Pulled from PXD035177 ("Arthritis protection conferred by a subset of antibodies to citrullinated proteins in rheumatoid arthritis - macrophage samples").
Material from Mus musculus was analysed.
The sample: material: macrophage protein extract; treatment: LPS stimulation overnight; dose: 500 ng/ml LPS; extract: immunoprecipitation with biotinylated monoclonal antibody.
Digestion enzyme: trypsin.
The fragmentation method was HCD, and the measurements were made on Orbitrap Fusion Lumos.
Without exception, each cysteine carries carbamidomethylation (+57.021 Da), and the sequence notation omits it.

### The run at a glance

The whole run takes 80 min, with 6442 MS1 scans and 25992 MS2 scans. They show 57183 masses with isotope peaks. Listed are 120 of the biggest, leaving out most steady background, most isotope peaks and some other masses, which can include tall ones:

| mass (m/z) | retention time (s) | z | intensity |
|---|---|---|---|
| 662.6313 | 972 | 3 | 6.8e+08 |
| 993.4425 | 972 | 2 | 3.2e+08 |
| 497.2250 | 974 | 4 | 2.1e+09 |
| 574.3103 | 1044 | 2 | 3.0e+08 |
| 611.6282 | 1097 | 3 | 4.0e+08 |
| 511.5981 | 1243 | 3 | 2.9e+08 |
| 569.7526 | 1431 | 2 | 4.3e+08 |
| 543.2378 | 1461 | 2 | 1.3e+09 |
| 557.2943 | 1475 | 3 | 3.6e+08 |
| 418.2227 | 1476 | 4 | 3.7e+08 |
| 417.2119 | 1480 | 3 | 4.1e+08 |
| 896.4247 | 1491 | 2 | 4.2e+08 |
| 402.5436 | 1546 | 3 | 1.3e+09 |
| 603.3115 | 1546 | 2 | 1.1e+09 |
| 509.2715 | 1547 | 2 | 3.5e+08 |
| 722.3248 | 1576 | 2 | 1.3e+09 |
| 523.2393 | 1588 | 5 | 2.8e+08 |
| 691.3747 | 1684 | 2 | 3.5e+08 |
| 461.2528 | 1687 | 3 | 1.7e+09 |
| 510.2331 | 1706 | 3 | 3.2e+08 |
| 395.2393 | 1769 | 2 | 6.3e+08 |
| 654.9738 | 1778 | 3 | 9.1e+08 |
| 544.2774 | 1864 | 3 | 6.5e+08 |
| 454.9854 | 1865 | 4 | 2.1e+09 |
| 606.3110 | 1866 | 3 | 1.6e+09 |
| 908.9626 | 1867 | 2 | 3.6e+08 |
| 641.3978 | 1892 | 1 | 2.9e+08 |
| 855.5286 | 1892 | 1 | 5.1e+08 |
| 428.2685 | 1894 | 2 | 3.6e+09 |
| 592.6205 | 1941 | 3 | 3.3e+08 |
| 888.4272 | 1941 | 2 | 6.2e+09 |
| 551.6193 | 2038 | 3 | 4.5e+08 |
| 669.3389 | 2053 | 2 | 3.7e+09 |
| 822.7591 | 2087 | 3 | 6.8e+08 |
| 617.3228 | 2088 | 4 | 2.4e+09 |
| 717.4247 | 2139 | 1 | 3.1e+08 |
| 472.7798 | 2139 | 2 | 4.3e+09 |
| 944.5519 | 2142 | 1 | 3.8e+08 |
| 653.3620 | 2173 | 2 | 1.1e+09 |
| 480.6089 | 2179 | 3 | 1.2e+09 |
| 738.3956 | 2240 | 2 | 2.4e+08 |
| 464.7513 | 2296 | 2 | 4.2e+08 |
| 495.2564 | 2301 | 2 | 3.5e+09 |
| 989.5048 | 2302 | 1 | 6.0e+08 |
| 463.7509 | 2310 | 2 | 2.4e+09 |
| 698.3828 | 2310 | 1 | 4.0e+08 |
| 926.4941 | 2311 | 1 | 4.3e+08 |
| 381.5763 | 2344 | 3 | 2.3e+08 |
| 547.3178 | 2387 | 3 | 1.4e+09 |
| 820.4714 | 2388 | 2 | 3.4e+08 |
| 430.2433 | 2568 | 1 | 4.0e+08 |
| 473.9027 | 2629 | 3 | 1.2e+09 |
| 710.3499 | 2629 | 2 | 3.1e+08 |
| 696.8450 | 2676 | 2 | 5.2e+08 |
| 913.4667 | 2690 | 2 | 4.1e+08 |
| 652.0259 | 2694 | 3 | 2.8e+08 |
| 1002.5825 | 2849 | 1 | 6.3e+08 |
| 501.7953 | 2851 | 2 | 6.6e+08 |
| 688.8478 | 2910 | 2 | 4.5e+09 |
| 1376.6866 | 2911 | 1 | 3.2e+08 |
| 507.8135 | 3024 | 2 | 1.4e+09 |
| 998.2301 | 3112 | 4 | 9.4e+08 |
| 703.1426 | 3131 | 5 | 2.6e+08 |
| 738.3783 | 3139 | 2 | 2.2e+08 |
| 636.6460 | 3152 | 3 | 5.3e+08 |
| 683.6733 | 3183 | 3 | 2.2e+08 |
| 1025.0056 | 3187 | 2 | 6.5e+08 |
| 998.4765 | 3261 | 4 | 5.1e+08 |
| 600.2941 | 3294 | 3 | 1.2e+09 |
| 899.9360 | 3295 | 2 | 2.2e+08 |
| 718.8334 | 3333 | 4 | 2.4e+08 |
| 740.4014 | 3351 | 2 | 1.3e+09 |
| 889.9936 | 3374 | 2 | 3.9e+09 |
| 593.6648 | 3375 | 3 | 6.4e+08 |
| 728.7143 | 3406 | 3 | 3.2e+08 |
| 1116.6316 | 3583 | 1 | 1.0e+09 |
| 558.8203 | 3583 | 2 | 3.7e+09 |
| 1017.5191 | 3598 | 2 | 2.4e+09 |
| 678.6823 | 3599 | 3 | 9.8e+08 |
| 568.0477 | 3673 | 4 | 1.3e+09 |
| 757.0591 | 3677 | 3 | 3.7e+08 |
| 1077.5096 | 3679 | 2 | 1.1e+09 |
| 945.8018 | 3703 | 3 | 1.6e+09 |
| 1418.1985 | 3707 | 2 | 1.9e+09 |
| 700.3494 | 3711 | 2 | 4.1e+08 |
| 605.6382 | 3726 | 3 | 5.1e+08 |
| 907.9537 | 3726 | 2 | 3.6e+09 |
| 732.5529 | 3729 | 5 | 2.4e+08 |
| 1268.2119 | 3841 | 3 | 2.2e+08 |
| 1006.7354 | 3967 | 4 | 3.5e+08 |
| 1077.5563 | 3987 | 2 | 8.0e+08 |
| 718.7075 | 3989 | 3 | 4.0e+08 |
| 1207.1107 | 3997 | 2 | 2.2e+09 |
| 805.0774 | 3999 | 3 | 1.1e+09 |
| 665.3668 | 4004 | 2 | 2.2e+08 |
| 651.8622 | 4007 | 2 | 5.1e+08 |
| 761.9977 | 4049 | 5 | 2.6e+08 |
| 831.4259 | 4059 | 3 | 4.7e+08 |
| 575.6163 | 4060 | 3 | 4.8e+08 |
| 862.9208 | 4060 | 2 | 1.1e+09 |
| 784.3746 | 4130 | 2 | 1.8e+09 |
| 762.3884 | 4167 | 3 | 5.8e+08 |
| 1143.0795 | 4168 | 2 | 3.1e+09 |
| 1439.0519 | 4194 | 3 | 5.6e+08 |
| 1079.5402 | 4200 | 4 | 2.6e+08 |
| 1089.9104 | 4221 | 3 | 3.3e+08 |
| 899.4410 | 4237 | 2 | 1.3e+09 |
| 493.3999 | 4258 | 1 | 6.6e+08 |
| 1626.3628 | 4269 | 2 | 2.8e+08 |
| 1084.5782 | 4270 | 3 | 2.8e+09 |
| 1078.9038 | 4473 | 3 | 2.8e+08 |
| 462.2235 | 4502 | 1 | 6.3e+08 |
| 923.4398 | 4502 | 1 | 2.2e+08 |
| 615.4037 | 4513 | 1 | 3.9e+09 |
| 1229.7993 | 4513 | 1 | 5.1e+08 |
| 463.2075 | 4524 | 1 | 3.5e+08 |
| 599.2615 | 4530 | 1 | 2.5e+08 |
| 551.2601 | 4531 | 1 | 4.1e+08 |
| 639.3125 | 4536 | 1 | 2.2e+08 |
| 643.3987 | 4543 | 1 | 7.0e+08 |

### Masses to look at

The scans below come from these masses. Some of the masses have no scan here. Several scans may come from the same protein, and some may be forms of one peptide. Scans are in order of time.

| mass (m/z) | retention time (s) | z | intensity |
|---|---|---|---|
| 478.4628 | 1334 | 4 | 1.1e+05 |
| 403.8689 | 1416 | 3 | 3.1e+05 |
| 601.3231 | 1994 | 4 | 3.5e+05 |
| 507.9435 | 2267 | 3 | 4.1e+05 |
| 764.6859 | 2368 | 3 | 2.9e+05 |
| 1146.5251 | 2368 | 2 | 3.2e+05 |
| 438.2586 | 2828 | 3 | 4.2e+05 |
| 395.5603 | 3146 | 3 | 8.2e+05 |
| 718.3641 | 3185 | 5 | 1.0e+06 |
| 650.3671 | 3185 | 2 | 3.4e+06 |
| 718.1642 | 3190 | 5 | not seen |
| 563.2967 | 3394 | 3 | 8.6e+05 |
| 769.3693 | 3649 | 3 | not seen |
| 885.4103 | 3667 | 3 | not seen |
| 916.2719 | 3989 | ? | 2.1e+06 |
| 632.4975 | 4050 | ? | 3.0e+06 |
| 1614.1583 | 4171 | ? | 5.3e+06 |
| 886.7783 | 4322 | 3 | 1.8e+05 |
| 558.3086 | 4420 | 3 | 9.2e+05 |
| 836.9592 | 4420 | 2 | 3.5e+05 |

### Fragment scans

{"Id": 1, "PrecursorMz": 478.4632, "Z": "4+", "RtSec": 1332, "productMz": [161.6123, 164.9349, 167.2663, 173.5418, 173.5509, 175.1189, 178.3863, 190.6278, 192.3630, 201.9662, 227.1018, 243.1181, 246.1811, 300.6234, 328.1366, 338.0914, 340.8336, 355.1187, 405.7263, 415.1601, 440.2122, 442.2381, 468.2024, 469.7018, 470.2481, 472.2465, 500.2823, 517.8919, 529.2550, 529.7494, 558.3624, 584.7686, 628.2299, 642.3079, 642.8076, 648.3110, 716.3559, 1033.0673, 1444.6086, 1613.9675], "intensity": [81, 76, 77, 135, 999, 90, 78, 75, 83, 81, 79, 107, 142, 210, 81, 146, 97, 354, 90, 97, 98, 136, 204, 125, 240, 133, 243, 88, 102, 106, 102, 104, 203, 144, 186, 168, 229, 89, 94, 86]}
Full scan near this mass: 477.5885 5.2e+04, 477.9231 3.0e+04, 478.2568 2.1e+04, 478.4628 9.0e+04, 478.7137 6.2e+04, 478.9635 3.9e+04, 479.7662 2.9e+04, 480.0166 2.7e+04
Top hit: CGHLCPESCHDQALVK (confidence 90%)
Fragment matches: y2 (246.1811), b3 (355.1187), y7++ (405.7263), b4 (468.2024), y9++ (529.2550), y5 (558.3624), y10-H2O++ (584.7686), b5 (628.2299), y11++ (642.3079), y11++ isotope (642.8076)

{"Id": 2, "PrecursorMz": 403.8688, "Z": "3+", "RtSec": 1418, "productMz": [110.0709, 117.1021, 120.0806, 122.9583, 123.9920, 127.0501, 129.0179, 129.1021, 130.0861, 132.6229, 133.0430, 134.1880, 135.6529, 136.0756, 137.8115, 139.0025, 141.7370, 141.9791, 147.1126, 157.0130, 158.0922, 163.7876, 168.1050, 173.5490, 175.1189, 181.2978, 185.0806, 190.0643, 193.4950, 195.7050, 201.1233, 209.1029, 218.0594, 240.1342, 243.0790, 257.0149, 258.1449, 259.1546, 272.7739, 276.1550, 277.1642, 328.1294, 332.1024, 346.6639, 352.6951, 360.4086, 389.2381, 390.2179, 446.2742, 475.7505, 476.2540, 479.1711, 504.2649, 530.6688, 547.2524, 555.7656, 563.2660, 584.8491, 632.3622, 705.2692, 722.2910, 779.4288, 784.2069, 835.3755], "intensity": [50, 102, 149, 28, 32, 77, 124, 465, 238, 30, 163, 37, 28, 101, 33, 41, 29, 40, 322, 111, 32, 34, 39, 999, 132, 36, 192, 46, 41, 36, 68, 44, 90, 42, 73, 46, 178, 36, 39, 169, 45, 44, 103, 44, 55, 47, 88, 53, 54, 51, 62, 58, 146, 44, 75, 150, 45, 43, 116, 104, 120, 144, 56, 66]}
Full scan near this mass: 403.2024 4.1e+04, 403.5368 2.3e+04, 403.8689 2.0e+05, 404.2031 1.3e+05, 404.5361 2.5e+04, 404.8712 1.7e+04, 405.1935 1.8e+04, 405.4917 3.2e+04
Top hit: VCGNFKDIEK (confidence 99%)
Fragment matches: imm(F) (120.0806), y1-H2O (129.1021), y1-NH3 (130.0861), imm(C(cam)) (133.0430), y1 (147.1126), y2-H2O (258.1449), y2 (276.1550), int. CGN (332.1024), y3 (389.2381), y6++ (390.2179), y8++ (475.7505), int. CGNF (479.1711), y4 (504.2649), y9-NH3++ (547.2524), y9++ (555.7656), y5 (632.3622), y6 (779.4288)

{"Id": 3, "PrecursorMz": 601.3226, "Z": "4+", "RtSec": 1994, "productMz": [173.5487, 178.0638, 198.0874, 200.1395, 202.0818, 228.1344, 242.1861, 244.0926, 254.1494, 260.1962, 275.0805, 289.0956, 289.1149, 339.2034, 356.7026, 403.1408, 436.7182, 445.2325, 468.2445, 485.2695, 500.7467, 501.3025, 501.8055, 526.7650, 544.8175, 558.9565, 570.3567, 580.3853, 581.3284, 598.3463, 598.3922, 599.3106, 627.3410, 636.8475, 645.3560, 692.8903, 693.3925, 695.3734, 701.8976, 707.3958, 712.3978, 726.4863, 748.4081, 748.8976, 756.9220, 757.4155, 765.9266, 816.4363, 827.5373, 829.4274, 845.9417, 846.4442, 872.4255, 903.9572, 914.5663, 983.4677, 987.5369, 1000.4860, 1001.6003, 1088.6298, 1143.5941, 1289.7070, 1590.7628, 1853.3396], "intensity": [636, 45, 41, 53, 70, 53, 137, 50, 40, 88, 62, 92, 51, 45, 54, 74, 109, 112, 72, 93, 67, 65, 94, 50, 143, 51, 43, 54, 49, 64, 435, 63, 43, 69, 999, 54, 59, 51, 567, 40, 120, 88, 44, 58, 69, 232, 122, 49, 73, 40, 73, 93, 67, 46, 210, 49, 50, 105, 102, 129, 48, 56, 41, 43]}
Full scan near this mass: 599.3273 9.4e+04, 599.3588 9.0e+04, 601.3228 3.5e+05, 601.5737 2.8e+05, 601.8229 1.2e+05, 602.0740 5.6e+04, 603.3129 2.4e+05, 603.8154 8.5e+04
Top hit: LKENINCQLSNSSSTKPGALLK (confidence 99%)
Fragment matches: int. NI-CO (200.1395), int. SN (202.0818), int. NI (228.1344), b2 (242.1861), int. EN (244.0926), y2 (260.1962), int. NC (275.0805), int. CQ (289.0956), int. SNS (289.1149), int. PGAL (339.2034), b6++ (356.7026), int. NCQ (403.1408), b7++ (436.7182), b4-NH3 (468.2445), b4 (485.2695), b8++ (500.7467), y10++ (501.3025), y11++ (544.8175), b5-NH3 (581.3284), y6 (598.3922), y13-NH3++ (636.8475), y13++ (645.3560), y14-H2O++ (692.8903), y14-H2O++ isotope (693.3925), b6-NH3 (695.3734), y14++ (701.8976), b6 (712.3978), y7 (726.4863), y15-H2O++ (756.9220), y15-NH3++ (757.4155), y15++ (765.9266), y8 (827.5373), y16++ (845.9417), y16++ isotope (846.4442), b7 (872.4255), y9 (914.5663), b8-NH3 (983.4677), b8 (1000.4860), y10 (1001.6003), y11 (1088.6298), y13 (1289.7070)

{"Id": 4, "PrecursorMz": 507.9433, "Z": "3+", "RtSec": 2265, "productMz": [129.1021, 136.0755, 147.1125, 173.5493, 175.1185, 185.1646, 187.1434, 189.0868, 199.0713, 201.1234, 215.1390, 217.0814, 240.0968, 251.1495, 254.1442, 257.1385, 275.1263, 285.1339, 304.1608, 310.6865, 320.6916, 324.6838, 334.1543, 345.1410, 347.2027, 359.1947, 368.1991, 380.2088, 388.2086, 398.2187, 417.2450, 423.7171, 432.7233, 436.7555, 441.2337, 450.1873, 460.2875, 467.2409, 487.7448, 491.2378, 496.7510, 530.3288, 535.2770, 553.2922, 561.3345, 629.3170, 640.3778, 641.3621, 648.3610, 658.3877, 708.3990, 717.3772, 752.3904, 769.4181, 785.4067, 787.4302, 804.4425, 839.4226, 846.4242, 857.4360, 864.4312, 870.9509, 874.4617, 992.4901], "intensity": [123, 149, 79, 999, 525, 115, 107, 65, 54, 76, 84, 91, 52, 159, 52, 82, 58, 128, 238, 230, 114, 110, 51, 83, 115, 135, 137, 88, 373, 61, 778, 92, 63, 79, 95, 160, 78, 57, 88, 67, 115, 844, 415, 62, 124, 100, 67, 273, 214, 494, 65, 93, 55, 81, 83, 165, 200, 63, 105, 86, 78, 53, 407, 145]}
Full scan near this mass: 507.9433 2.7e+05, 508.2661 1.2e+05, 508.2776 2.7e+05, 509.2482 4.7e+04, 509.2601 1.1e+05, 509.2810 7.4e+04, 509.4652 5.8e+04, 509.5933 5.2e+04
Top hit: IHHFLSEQLLER (confidence 99%)
Fragment matches: y1 (175.1185), int. SE-CO (189.0868), int. SE-H2O (199.0713), int. LS (201.1234), int. SE (217.0814), b2 (251.1495), int. HF-CO (257.1385), int. HH (275.1263), int. HF (285.1339), y2 (304.1608), y5-H2O++ (320.6916), b5++ (324.6838), int. SEQ (345.1410), b6-H2O++ (359.1947), b6++ (368.1991), b3 (388.2086), int. HFL (398.2187), y3 (417.2450), b7-H2O++ (423.7171), b7++ (432.7233), b8-H2O++ (487.7448), b8++ (496.7510), y4 (530.3288), b4 (535.2770), b9++ (553.2922), y5-H2O (640.3778), y5-NH3 (641.3621), b5 (648.3610), y5 (658.3877), b6-H2O (717.3772), y6-H2O (769.4181), y6 (787.4302), b7-H2O (846.4242), y7-NH3 (857.4360), b7 (864.4312), y7 (874.4617), b8 (992.4901)

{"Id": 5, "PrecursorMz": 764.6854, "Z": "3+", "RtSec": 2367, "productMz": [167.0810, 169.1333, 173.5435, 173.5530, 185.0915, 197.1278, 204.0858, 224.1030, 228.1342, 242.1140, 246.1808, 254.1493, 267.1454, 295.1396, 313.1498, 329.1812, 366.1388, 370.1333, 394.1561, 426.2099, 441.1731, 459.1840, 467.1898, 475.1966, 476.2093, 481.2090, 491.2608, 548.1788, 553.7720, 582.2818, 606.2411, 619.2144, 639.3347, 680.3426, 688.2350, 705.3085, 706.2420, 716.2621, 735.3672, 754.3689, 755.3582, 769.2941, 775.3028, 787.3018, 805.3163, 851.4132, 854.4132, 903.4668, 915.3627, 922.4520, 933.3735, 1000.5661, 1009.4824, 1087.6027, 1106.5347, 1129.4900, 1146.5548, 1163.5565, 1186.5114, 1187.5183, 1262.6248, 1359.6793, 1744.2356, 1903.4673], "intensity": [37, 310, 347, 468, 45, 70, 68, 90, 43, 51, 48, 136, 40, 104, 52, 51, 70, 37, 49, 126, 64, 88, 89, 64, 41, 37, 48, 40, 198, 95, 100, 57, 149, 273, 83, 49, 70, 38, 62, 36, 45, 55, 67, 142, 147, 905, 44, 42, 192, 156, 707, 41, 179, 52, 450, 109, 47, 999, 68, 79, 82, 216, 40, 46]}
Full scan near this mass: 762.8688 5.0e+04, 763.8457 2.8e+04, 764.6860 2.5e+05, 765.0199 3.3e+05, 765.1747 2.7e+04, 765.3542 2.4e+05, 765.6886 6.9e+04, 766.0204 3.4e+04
Top hit: ASGGGECSVQPVGPSAPDTYEVK (confidence 99%)
Fragment matches: int. PS-H2O (167.0810), int. PV-CO (169.1333), int. PS (185.0915), int. PV (197.1278), int. GPS-H2O (224.1030), int. VQ (228.1342), int. GPS (242.1140), y2 (246.1808), int. PVG (254.1493), int. GPSA (313.1498), y7++ (426.2099), b6-H2O (441.1731), b6 (459.1840), int. CSVQ (475.1966), y10++ (553.7720), y11++ (582.2818), int. PDTYE (606.2411), b7 (619.2144), y5 (639.3347), y13++ (680.3426), b8-H2O (688.2350), int. PDTYEV (705.3085), b8 (706.2420), y14-H2O++ (735.3672), b9-H2O (787.3018), b9 (805.3163), y7 (851.4132), b10-H2O (915.3627), y8 (922.4520), b10 (933.3735), y9 (1009.4824), y10 (1106.5347), b12 (1129.4900), y11 (1163.5565), b13 (1186.5114), b13 isotope (1187.5183), y12 (1262.6248), y13 (1359.6793)

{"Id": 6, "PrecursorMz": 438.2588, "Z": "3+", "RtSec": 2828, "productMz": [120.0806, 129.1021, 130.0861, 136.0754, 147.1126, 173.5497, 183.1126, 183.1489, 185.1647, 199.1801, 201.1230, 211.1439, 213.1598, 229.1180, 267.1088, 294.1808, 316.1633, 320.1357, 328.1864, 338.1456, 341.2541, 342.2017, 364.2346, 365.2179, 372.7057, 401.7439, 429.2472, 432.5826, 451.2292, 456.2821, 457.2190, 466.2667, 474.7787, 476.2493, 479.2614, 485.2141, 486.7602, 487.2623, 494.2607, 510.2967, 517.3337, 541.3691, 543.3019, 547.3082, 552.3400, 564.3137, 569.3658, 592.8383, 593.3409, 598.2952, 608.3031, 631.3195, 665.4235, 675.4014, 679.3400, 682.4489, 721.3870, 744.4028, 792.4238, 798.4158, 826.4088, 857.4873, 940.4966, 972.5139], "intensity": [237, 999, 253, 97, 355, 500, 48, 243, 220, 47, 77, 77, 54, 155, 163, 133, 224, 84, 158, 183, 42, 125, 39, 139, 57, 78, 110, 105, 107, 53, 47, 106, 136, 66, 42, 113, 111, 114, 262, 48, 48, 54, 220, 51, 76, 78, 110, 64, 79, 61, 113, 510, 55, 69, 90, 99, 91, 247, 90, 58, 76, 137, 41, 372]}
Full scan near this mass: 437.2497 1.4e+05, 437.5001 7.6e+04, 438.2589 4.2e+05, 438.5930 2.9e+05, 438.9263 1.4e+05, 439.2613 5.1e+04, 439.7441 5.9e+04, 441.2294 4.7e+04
Top hit: KVLDLLHEAFK (confidence 99%)
Fragment matches: imm(F) (120.0806), y1-H2O (129.1021), y1-NH3 (130.0861), y1 (147.1126), y3++ (183.1126), int. VL-CO (185.1647), int. LD-CO (201.1230), b2-NH3 (211.1439), int. VL (213.1598), int. LD (229.1180), int. HE (267.1088), y2 (294.1808), y5++ (316.1633), int. HEA-H2O (320.1357), int. VLD (328.1864), int. HEA (338.1456), b3 (341.2541), int. LDL (342.2017), int. LLH (364.2346), y3 (365.2179), y6++ (372.7057), b7-NH3++ (401.7439), y7++ (429.2472), precursor-NH3+++ (432.5826), int. LHEA (451.2292), b4 (456.2821), b8-NH3++ (466.2667), b8++ (474.7787), y4-H2O (476.2493), int. DLLH (479.2614), int. HEAF (485.2141), y8++ (486.7602), y8++ isotope (487.2623), y4 (494.2607), b9++ (510.2967), a5 (541.3691), y9++ (543.3019), b5-NH3 (552.3400), b5 (569.3658), y10++ (592.8383), y10++ isotope (593.3409), y5 (631.3195), b6-NH3 (665.4235), b6 (682.4489), y6 (744.4028), y7 (857.4873), y8 (972.5139)

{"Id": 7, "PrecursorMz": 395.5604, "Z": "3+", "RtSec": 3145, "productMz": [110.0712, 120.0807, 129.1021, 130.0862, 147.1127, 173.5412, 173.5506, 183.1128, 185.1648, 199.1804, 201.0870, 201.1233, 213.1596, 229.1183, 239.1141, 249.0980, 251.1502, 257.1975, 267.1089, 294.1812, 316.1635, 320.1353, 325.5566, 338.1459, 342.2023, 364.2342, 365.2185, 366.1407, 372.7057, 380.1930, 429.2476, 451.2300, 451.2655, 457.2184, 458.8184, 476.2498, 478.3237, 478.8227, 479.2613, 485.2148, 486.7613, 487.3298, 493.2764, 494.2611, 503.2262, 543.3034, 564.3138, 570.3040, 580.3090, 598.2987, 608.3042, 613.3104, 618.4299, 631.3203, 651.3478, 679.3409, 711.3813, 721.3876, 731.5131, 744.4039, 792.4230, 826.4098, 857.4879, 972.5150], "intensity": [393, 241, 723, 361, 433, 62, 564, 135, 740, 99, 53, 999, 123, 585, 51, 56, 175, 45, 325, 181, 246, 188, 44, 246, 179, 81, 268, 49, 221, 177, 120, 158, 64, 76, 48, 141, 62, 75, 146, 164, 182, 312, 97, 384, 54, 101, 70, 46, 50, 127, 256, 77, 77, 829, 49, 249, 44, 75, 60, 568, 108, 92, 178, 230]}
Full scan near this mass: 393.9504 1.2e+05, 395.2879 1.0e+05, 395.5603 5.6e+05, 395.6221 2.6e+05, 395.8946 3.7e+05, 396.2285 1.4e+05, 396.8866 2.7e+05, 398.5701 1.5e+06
Against scan 6, the neutral mass is about 128.10 Da lighter. Shared peaks include that scan's y5++, y6, y6++, y7, y7++, y8, y8++ and y9++. Moved by the same mass: that scan's b3 to 213.1596 (b2 here).
Top hit: VLDLLHEAFK (confidence 99%)
Fragment matches: imm(H) (110.0712), imm(F) (120.0807), y1-H2O (129.1021), y1-NH3 (130.0862), y1 (147.1127), y3++ (183.1128), a2 (185.1648), int. EA (201.0870), int. LD-CO (201.1233), b2 (213.1596), int. LD (229.1183), int. HE-CO (239.1141), int. HE-H2O (249.0980), int. LH (251.1502), int. HE (267.1089), y2 (294.1812), y5++ (316.1635), int. HEA-H2O (320.1353), int. HEA (338.1459), int. LDL (342.2023), int. LLH (364.2342), y3 (365.2185), y6++ (372.7057), int. LHE (380.1930), y7++ (429.2476), int. LHEA (451.2300), y4-H2O (476.2498), int. DLLH (479.2613), int. HEAF (485.2148), y8++ (486.7613), int. LLHE (493.2764), y4 (494.2611), y9++ (543.3034), y5-H2O (613.3104), y5 (631.3203), y6 (744.4039), y7 (857.4879), y8 (972.5150)

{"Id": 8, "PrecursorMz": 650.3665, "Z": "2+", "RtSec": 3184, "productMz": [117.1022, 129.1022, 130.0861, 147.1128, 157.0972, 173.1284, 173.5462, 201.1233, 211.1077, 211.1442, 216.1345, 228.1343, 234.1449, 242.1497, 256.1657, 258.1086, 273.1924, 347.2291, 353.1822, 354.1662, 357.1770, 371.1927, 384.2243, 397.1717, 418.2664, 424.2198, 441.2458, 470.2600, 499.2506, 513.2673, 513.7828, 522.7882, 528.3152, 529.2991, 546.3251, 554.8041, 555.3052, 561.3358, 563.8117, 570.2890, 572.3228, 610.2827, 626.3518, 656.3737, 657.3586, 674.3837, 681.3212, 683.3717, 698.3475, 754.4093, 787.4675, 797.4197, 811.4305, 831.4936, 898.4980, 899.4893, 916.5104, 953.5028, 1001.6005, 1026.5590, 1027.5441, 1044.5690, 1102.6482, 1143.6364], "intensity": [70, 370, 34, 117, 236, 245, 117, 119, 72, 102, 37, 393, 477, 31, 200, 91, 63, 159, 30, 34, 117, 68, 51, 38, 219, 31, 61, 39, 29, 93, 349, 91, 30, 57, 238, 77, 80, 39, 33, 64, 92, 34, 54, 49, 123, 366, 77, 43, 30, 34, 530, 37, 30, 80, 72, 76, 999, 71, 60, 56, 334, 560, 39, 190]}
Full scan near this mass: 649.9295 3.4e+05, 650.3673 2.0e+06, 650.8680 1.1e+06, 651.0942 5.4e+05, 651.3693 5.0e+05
Top hit: TLAPTAAGAPSSKK (confidence 90%)
Fragment matches: y1-H2O (129.1022), y1-NH3 (130.0861), y1 (147.1128), y5-H2O (528.3152), y5-NH3 (529.2991), y5 (546.3251), b7 (626.3518), y7-H2O (656.3737), y7-NH3 (657.3586), y7 (674.3837), b8 (683.3717), b9 (754.4093), y10-H2O (899.4893)

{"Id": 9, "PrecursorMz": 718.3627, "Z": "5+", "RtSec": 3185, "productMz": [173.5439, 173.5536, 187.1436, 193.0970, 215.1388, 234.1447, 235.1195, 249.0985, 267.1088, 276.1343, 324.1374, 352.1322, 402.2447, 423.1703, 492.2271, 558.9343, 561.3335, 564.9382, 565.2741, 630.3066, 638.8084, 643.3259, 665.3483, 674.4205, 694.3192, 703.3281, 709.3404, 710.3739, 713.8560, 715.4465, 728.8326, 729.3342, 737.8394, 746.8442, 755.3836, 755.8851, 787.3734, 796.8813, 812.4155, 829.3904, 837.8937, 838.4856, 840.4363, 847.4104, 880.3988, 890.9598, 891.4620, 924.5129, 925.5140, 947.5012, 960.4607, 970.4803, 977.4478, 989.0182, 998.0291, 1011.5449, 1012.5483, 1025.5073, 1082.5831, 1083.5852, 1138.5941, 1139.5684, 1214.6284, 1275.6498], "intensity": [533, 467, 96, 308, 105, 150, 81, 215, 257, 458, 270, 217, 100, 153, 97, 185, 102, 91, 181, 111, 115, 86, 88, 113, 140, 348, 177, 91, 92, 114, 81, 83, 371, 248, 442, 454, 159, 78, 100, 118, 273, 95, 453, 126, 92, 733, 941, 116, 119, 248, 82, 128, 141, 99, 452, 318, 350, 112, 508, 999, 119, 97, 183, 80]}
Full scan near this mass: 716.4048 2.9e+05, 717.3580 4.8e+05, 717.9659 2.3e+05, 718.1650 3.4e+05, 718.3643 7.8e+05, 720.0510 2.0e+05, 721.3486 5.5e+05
Top hit: EHPNVHFVTSQESVTLTGLPHHLAQAMQYVSK picked at isotope +2 (confidence 90%)
Fragment matches: y2 (234.1447), b2-H2O (249.0985), b2 (267.1088), int. MQY (423.1703), b15+++ (564.9382), b15+++ isotope (565.2741), b11++ (638.8084), b12-H2O++ (694.3192), b12++ (703.3281), b13-H2O++ (737.8394), b13++ (746.8442), y6 (755.3836), b14-H2O++ (787.3734), b15-H2O++ (837.8937), y15++ (840.4363), y16++ (890.9598), y16++ isotope (891.4620), y17++ (947.5012), b8 (960.4607), y18-H2O++ (989.0182), y18++ (998.0291), y9 (1025.5073), y10 (1138.5941), y11 (1275.6498)

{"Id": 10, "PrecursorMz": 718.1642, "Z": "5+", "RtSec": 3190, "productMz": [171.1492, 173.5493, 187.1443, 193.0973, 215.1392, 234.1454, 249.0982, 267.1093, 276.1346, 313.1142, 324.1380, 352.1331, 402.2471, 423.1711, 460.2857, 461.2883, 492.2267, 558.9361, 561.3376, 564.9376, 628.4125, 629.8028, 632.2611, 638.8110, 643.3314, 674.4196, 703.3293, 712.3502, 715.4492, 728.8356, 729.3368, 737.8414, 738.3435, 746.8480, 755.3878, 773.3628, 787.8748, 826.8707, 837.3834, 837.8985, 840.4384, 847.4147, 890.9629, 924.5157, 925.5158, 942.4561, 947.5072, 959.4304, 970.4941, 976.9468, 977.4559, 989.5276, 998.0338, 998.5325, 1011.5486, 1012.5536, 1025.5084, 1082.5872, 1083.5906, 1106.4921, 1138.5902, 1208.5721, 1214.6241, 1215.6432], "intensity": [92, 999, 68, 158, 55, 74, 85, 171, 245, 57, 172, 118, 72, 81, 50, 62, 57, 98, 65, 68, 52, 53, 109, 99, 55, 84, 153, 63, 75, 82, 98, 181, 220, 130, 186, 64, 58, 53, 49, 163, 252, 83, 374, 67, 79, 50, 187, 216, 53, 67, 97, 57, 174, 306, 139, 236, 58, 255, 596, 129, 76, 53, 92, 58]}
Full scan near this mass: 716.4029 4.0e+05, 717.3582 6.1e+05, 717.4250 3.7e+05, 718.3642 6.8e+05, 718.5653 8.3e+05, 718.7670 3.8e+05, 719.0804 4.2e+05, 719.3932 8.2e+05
Top hit: EHPNVHFVTSQESVTLTGLPHHLAQAMQYVSK picked at isotope +1 (confidence 90%)
Fragment matches: y2 (234.1454), b2-H2O (249.0982), b2 (267.1093), int. MQY (423.1711), b15+++ (564.9376), b11-H2O++ (629.8028), b11++ (638.8110), b12++ (703.3293), b13-H2O++ (737.8414), y6-NH3 (738.3435), b13++ (746.8480), b14-NH3++ (787.8748), b15-H2O++ (837.8985), y15++ (840.4384), y16++ (890.9629), b8-H2O (942.4561), y17++ (947.5072), y18-NH3++ (989.5276), y18++ (998.0338), y18++ isotope (998.5325), y9 (1025.5084), y10 (1138.5902)

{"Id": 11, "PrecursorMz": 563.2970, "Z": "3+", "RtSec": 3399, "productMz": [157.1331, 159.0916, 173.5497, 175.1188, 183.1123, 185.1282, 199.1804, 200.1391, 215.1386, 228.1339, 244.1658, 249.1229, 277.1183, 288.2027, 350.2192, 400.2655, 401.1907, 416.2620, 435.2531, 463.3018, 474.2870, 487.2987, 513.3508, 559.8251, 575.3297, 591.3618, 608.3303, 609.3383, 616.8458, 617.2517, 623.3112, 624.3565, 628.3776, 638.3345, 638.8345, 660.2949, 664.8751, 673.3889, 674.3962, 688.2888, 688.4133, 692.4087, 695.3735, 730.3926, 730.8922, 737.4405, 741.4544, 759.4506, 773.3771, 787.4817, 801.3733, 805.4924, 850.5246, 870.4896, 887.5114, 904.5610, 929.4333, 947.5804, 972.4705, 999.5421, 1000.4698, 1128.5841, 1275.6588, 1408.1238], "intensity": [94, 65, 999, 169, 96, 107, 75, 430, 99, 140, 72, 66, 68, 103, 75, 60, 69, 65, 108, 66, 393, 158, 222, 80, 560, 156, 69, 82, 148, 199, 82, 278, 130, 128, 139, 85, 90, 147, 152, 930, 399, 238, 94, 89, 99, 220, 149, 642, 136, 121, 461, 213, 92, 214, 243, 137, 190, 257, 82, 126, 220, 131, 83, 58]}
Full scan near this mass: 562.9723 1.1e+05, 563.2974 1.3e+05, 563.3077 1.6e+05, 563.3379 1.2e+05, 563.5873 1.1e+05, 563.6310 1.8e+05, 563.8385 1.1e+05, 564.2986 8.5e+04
Top hit: SRDEEALQALTWLR (confidence 99%)
Fragment matches: int. AL-CO (157.1331), imm(W) (159.0916), y1 (175.1188), int. AL (185.1282), int. LT (215.1386), y2 (288.2027), b7++ (401.1907), y7-H2O++ (435.2531), y3 (474.2870), y4 (575.3297), b5 (617.2517), a6 (660.2949), b6 (688.2888), y5 (688.4133), y6 (759.4506), a7 (773.3771), b7 (801.3733), y7-NH3 (870.4896), y7 (887.5114), b8 (929.4333), a9 (972.4705), b9 (1000.4698)
Further peaks fit a co-eluting peptide: LVHLQTLVLNGNPLLHAQLR, charge 4, m/z 563.09; its peaks: b3 (350.2192), y3 (416.2620), b4 (463.3018), y4 (487.2987), b5 (591.3618), y5 (624.3565), b6 (692.4087), y6 (737.4405), b7 (805.4924), y7 (850.5246), b8 (904.5610), y8 (947.5804)

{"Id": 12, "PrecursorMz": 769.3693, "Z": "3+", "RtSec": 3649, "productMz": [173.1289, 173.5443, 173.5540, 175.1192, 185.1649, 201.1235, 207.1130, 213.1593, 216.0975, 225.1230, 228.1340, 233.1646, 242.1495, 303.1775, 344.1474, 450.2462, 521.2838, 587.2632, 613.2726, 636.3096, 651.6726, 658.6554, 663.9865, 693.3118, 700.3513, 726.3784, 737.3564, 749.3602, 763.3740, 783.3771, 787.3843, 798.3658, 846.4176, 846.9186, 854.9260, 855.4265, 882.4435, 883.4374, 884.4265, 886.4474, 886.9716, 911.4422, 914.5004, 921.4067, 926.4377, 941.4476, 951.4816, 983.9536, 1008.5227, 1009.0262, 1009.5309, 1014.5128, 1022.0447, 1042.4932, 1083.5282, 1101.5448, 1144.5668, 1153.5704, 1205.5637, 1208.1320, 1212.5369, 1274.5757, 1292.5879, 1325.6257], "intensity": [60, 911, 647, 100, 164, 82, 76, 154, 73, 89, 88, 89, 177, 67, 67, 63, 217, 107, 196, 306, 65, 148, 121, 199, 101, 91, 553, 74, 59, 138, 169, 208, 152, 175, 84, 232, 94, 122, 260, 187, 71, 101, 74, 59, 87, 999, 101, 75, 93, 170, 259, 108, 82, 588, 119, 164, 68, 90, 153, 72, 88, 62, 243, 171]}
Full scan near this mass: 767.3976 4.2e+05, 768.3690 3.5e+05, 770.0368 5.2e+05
Top hit: DKDLDLSVQSYTGFTDAFQR (confidence 99%)
Fragment matches: int. LS-CO (173.1289), y1 (175.1192), int. LS (201.1235), int. QS (216.0975), int. VQ (228.1340), y2 (303.1775), int. DLD (344.1474), y3 (450.2462), y4 (521.2838), b5 (587.2632), y5 (636.3096), b6 (700.3513), y6 (737.3564), precursor-H2O+++ (763.3740), b7 (787.3843), y7 (884.4265), b8 (886.4474), y8 (941.4476), b9 (1014.5128), y9 (1042.4932), b10-H2O (1083.5282), b10 (1101.5448), y10 (1205.5637), y11-H2O (1274.5757), y11 (1292.5879)

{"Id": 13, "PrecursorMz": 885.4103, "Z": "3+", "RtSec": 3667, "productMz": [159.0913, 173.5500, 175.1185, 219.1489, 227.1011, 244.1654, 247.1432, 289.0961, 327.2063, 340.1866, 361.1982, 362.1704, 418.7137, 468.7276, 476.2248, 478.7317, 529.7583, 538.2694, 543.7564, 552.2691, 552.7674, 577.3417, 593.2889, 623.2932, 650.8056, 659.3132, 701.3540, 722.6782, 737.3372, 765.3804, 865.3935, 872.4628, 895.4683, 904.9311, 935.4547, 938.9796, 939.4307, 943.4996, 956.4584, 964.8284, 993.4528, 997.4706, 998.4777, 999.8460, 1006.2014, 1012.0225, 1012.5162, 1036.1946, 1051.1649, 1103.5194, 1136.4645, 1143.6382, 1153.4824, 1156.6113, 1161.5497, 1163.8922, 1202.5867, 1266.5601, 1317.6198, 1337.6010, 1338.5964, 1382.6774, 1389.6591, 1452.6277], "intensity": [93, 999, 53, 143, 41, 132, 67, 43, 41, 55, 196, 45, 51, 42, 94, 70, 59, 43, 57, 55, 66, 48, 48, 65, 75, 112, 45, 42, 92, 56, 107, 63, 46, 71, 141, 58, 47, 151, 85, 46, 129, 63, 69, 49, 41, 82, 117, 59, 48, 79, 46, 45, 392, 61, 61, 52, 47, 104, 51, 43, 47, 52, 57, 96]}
Top hit: QLFHGTSANFVDAICQQNFDWR (confidence 99%)
Fragment matches: imm(W) (159.0913), y1 (175.1185), y2 (361.1982), int. FVD (362.1704), y3 (476.2248), b9++ (478.7317), b10-NH3++ (543.7564), b10++ (552.2691), b10++ isotope (552.7674), b11-NH3++ (593.2889), y4 (623.2932), b12-NH3++ (650.8056), b12++ (659.3132), y5 (737.3372), y6 (865.3935), b9-NH3 (939.4307), b9 (956.4584), y7 (993.4528), b10 (1103.5194), y8-NH3 (1136.4645), y8 (1153.4824), b11 (1202.5867), y9 (1266.5601), b12 (1317.6198), y10 (1337.6010), y10 isotope (1338.5964), y11 (1452.6277)

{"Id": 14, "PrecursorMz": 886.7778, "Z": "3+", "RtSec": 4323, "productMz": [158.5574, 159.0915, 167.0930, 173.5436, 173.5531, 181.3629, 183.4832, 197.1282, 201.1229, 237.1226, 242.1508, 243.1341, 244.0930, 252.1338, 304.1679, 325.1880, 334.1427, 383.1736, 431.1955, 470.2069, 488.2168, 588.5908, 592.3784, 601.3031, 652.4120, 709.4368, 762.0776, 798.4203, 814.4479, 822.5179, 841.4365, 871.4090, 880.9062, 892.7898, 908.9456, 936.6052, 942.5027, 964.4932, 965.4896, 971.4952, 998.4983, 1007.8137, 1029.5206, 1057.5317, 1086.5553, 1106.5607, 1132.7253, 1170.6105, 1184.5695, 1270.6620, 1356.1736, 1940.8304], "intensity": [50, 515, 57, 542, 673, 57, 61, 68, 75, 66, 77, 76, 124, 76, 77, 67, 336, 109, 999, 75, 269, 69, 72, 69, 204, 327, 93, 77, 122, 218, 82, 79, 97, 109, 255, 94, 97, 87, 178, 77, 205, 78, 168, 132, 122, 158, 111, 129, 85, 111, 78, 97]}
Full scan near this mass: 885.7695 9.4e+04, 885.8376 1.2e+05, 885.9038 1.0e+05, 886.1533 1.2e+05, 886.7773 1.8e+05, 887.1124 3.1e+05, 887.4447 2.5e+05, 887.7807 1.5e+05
Top hit: IKESWGLQDLVNDFGNLQLGPPMS (confidence 90%)
Fragment matches: imm(W) (159.0915), int. LQ (242.1508), int. QD (244.0930), int. GPP (252.1338), y3 (334.1427), int. GPPM (383.1736), y4 (431.1955), y5-H2O (470.2069), y5 (488.2168), y6 (601.3031), b7 (814.4479), b16++ (908.9456), b8 (942.5027), b17++ (965.4896), b18++ (1029.5206), b9 (1057.5317), b10 (1170.6105)

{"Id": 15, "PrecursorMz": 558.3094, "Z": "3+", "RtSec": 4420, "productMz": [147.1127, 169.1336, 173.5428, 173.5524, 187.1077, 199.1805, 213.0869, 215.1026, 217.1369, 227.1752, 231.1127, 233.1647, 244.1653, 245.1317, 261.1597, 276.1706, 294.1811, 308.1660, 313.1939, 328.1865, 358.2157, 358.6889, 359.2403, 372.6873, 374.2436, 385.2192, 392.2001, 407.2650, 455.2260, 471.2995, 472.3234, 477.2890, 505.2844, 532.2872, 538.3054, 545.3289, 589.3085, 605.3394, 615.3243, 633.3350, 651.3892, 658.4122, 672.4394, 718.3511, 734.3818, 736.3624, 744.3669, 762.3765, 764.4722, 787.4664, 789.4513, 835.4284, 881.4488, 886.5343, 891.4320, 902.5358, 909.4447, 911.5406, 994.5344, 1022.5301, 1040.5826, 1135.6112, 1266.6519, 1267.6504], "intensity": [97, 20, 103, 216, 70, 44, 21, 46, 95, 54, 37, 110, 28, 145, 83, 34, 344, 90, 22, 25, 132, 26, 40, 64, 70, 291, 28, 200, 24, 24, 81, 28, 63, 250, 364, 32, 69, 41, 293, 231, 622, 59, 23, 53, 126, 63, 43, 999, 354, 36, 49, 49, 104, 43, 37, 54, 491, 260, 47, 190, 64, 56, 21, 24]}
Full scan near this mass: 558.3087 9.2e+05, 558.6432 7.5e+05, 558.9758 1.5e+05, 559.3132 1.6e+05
Top hit: RLDFTEFLLMIFK (confidence 98%)
Fragment matches: y1 (147.1127), int. LL-CO (199.1805), int. LM-CO (217.1369), int. LL (227.1752), int. FL-CO (233.1647), int. LM (245.1317), int. FL (261.1597), y2-H2O (276.1706), y2 (294.1811), b5-H2O++ (308.1660), int. LLM (358.2157), b6-H2O++ (372.6873), int. FLL (374.2436), b3 (385.2192), int. MIF (392.2001), y3 (407.2650), b7++ (455.2260), int. LLMI (471.2995), int. FLLM (505.2844), b4 (532.2872), y4 (538.3054), a5 (605.3394), b5-H2O (615.3243), b5 (633.3350), y5 (651.3892), a6 (734.3818), b6-H2O (744.3669), b6 (762.3765), y6 (764.4722), a7 (881.4488), b7-H2O (891.4320), b7 (909.4447), y7 (911.5406), a8 (994.5344), b8 (1022.5301), y8 (1040.5826), b9 (1135.6112), b10 (1266.6519), b10 isotope (1267.6504)
Further peaks fit a co-eluting peptide: DVLMISLTPK, charge 2, m/z 558.82; its peaks: b2 (215.1026), y2 (244.1653), b3 (328.1865), y5 (545.3289), y6 (658.4122), y7 (789.4513), y8 (902.5358)

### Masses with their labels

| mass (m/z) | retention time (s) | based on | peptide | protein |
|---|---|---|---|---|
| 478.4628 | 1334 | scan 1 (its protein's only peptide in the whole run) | CGHLCPESCHDQALVK | Nfxl1 (rests on one peptide) |
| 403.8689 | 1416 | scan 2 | VCGNFKDIEK | Dtx3l |
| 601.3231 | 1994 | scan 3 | LKENINCQLSNSSSTKPGALLK | Trim14 |
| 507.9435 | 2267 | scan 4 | IHHFLSEQLLER | Dtx3l |
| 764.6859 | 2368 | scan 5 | ASGGGECSVQPVGPSAPDTYEVK | Dtx3l |
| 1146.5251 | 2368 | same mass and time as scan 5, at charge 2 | ASGGGECSVQPVGPSAPDTYEVK | Dtx3l |
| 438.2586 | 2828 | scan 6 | KVLDLLHEAFK | Dtx3l |
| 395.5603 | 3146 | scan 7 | VLDLLHEAFK | Dtx3l |
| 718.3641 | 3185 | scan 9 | EHPNVHFVTSQESVTLTGLPHHLAQAMQYVSK picked at isotope +2 | Dtx3l |
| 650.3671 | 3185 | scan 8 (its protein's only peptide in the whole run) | TLAPTAAGAPSSKK | Lrguk (rests on one peptide) |
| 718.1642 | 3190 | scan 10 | EHPNVHFVTSQESVTLTGLPHHLAQAMQYVSK picked at isotope +1 | Dtx3l |
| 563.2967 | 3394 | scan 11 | SRDEEALQALTWLR | Slc2a6 |
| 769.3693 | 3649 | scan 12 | DKDLDLSVQSYTGFTDAFQR | Dtx3l |
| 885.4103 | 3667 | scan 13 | QLFHGTSANFVDAICQQNFDWR | Parp12 |
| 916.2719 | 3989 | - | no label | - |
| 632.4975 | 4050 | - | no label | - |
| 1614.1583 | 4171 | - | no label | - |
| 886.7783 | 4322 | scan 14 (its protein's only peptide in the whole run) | IKESWGLQDLVNDFGNLQLGPPMS | Apobec3 (rests on one peptide) |
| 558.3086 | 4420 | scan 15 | RLDFTEFLLMIFK | FLG2 of Homo sapiens, a contaminant |
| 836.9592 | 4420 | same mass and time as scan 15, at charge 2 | RLDFTEFLLMIFK | FLG2 of Homo sapiens, a contaminant |

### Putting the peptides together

- Scans 2, 4, 5, 6, 7, 9, 10 and 12: 7 peptides of E3 ubiquitin-protein ligase DTX3L (Dtx3l, Q3UIR3). These scans cover residues 34-56, 187-208, 428-447, 481-512 and 680-690 of its 748 residues.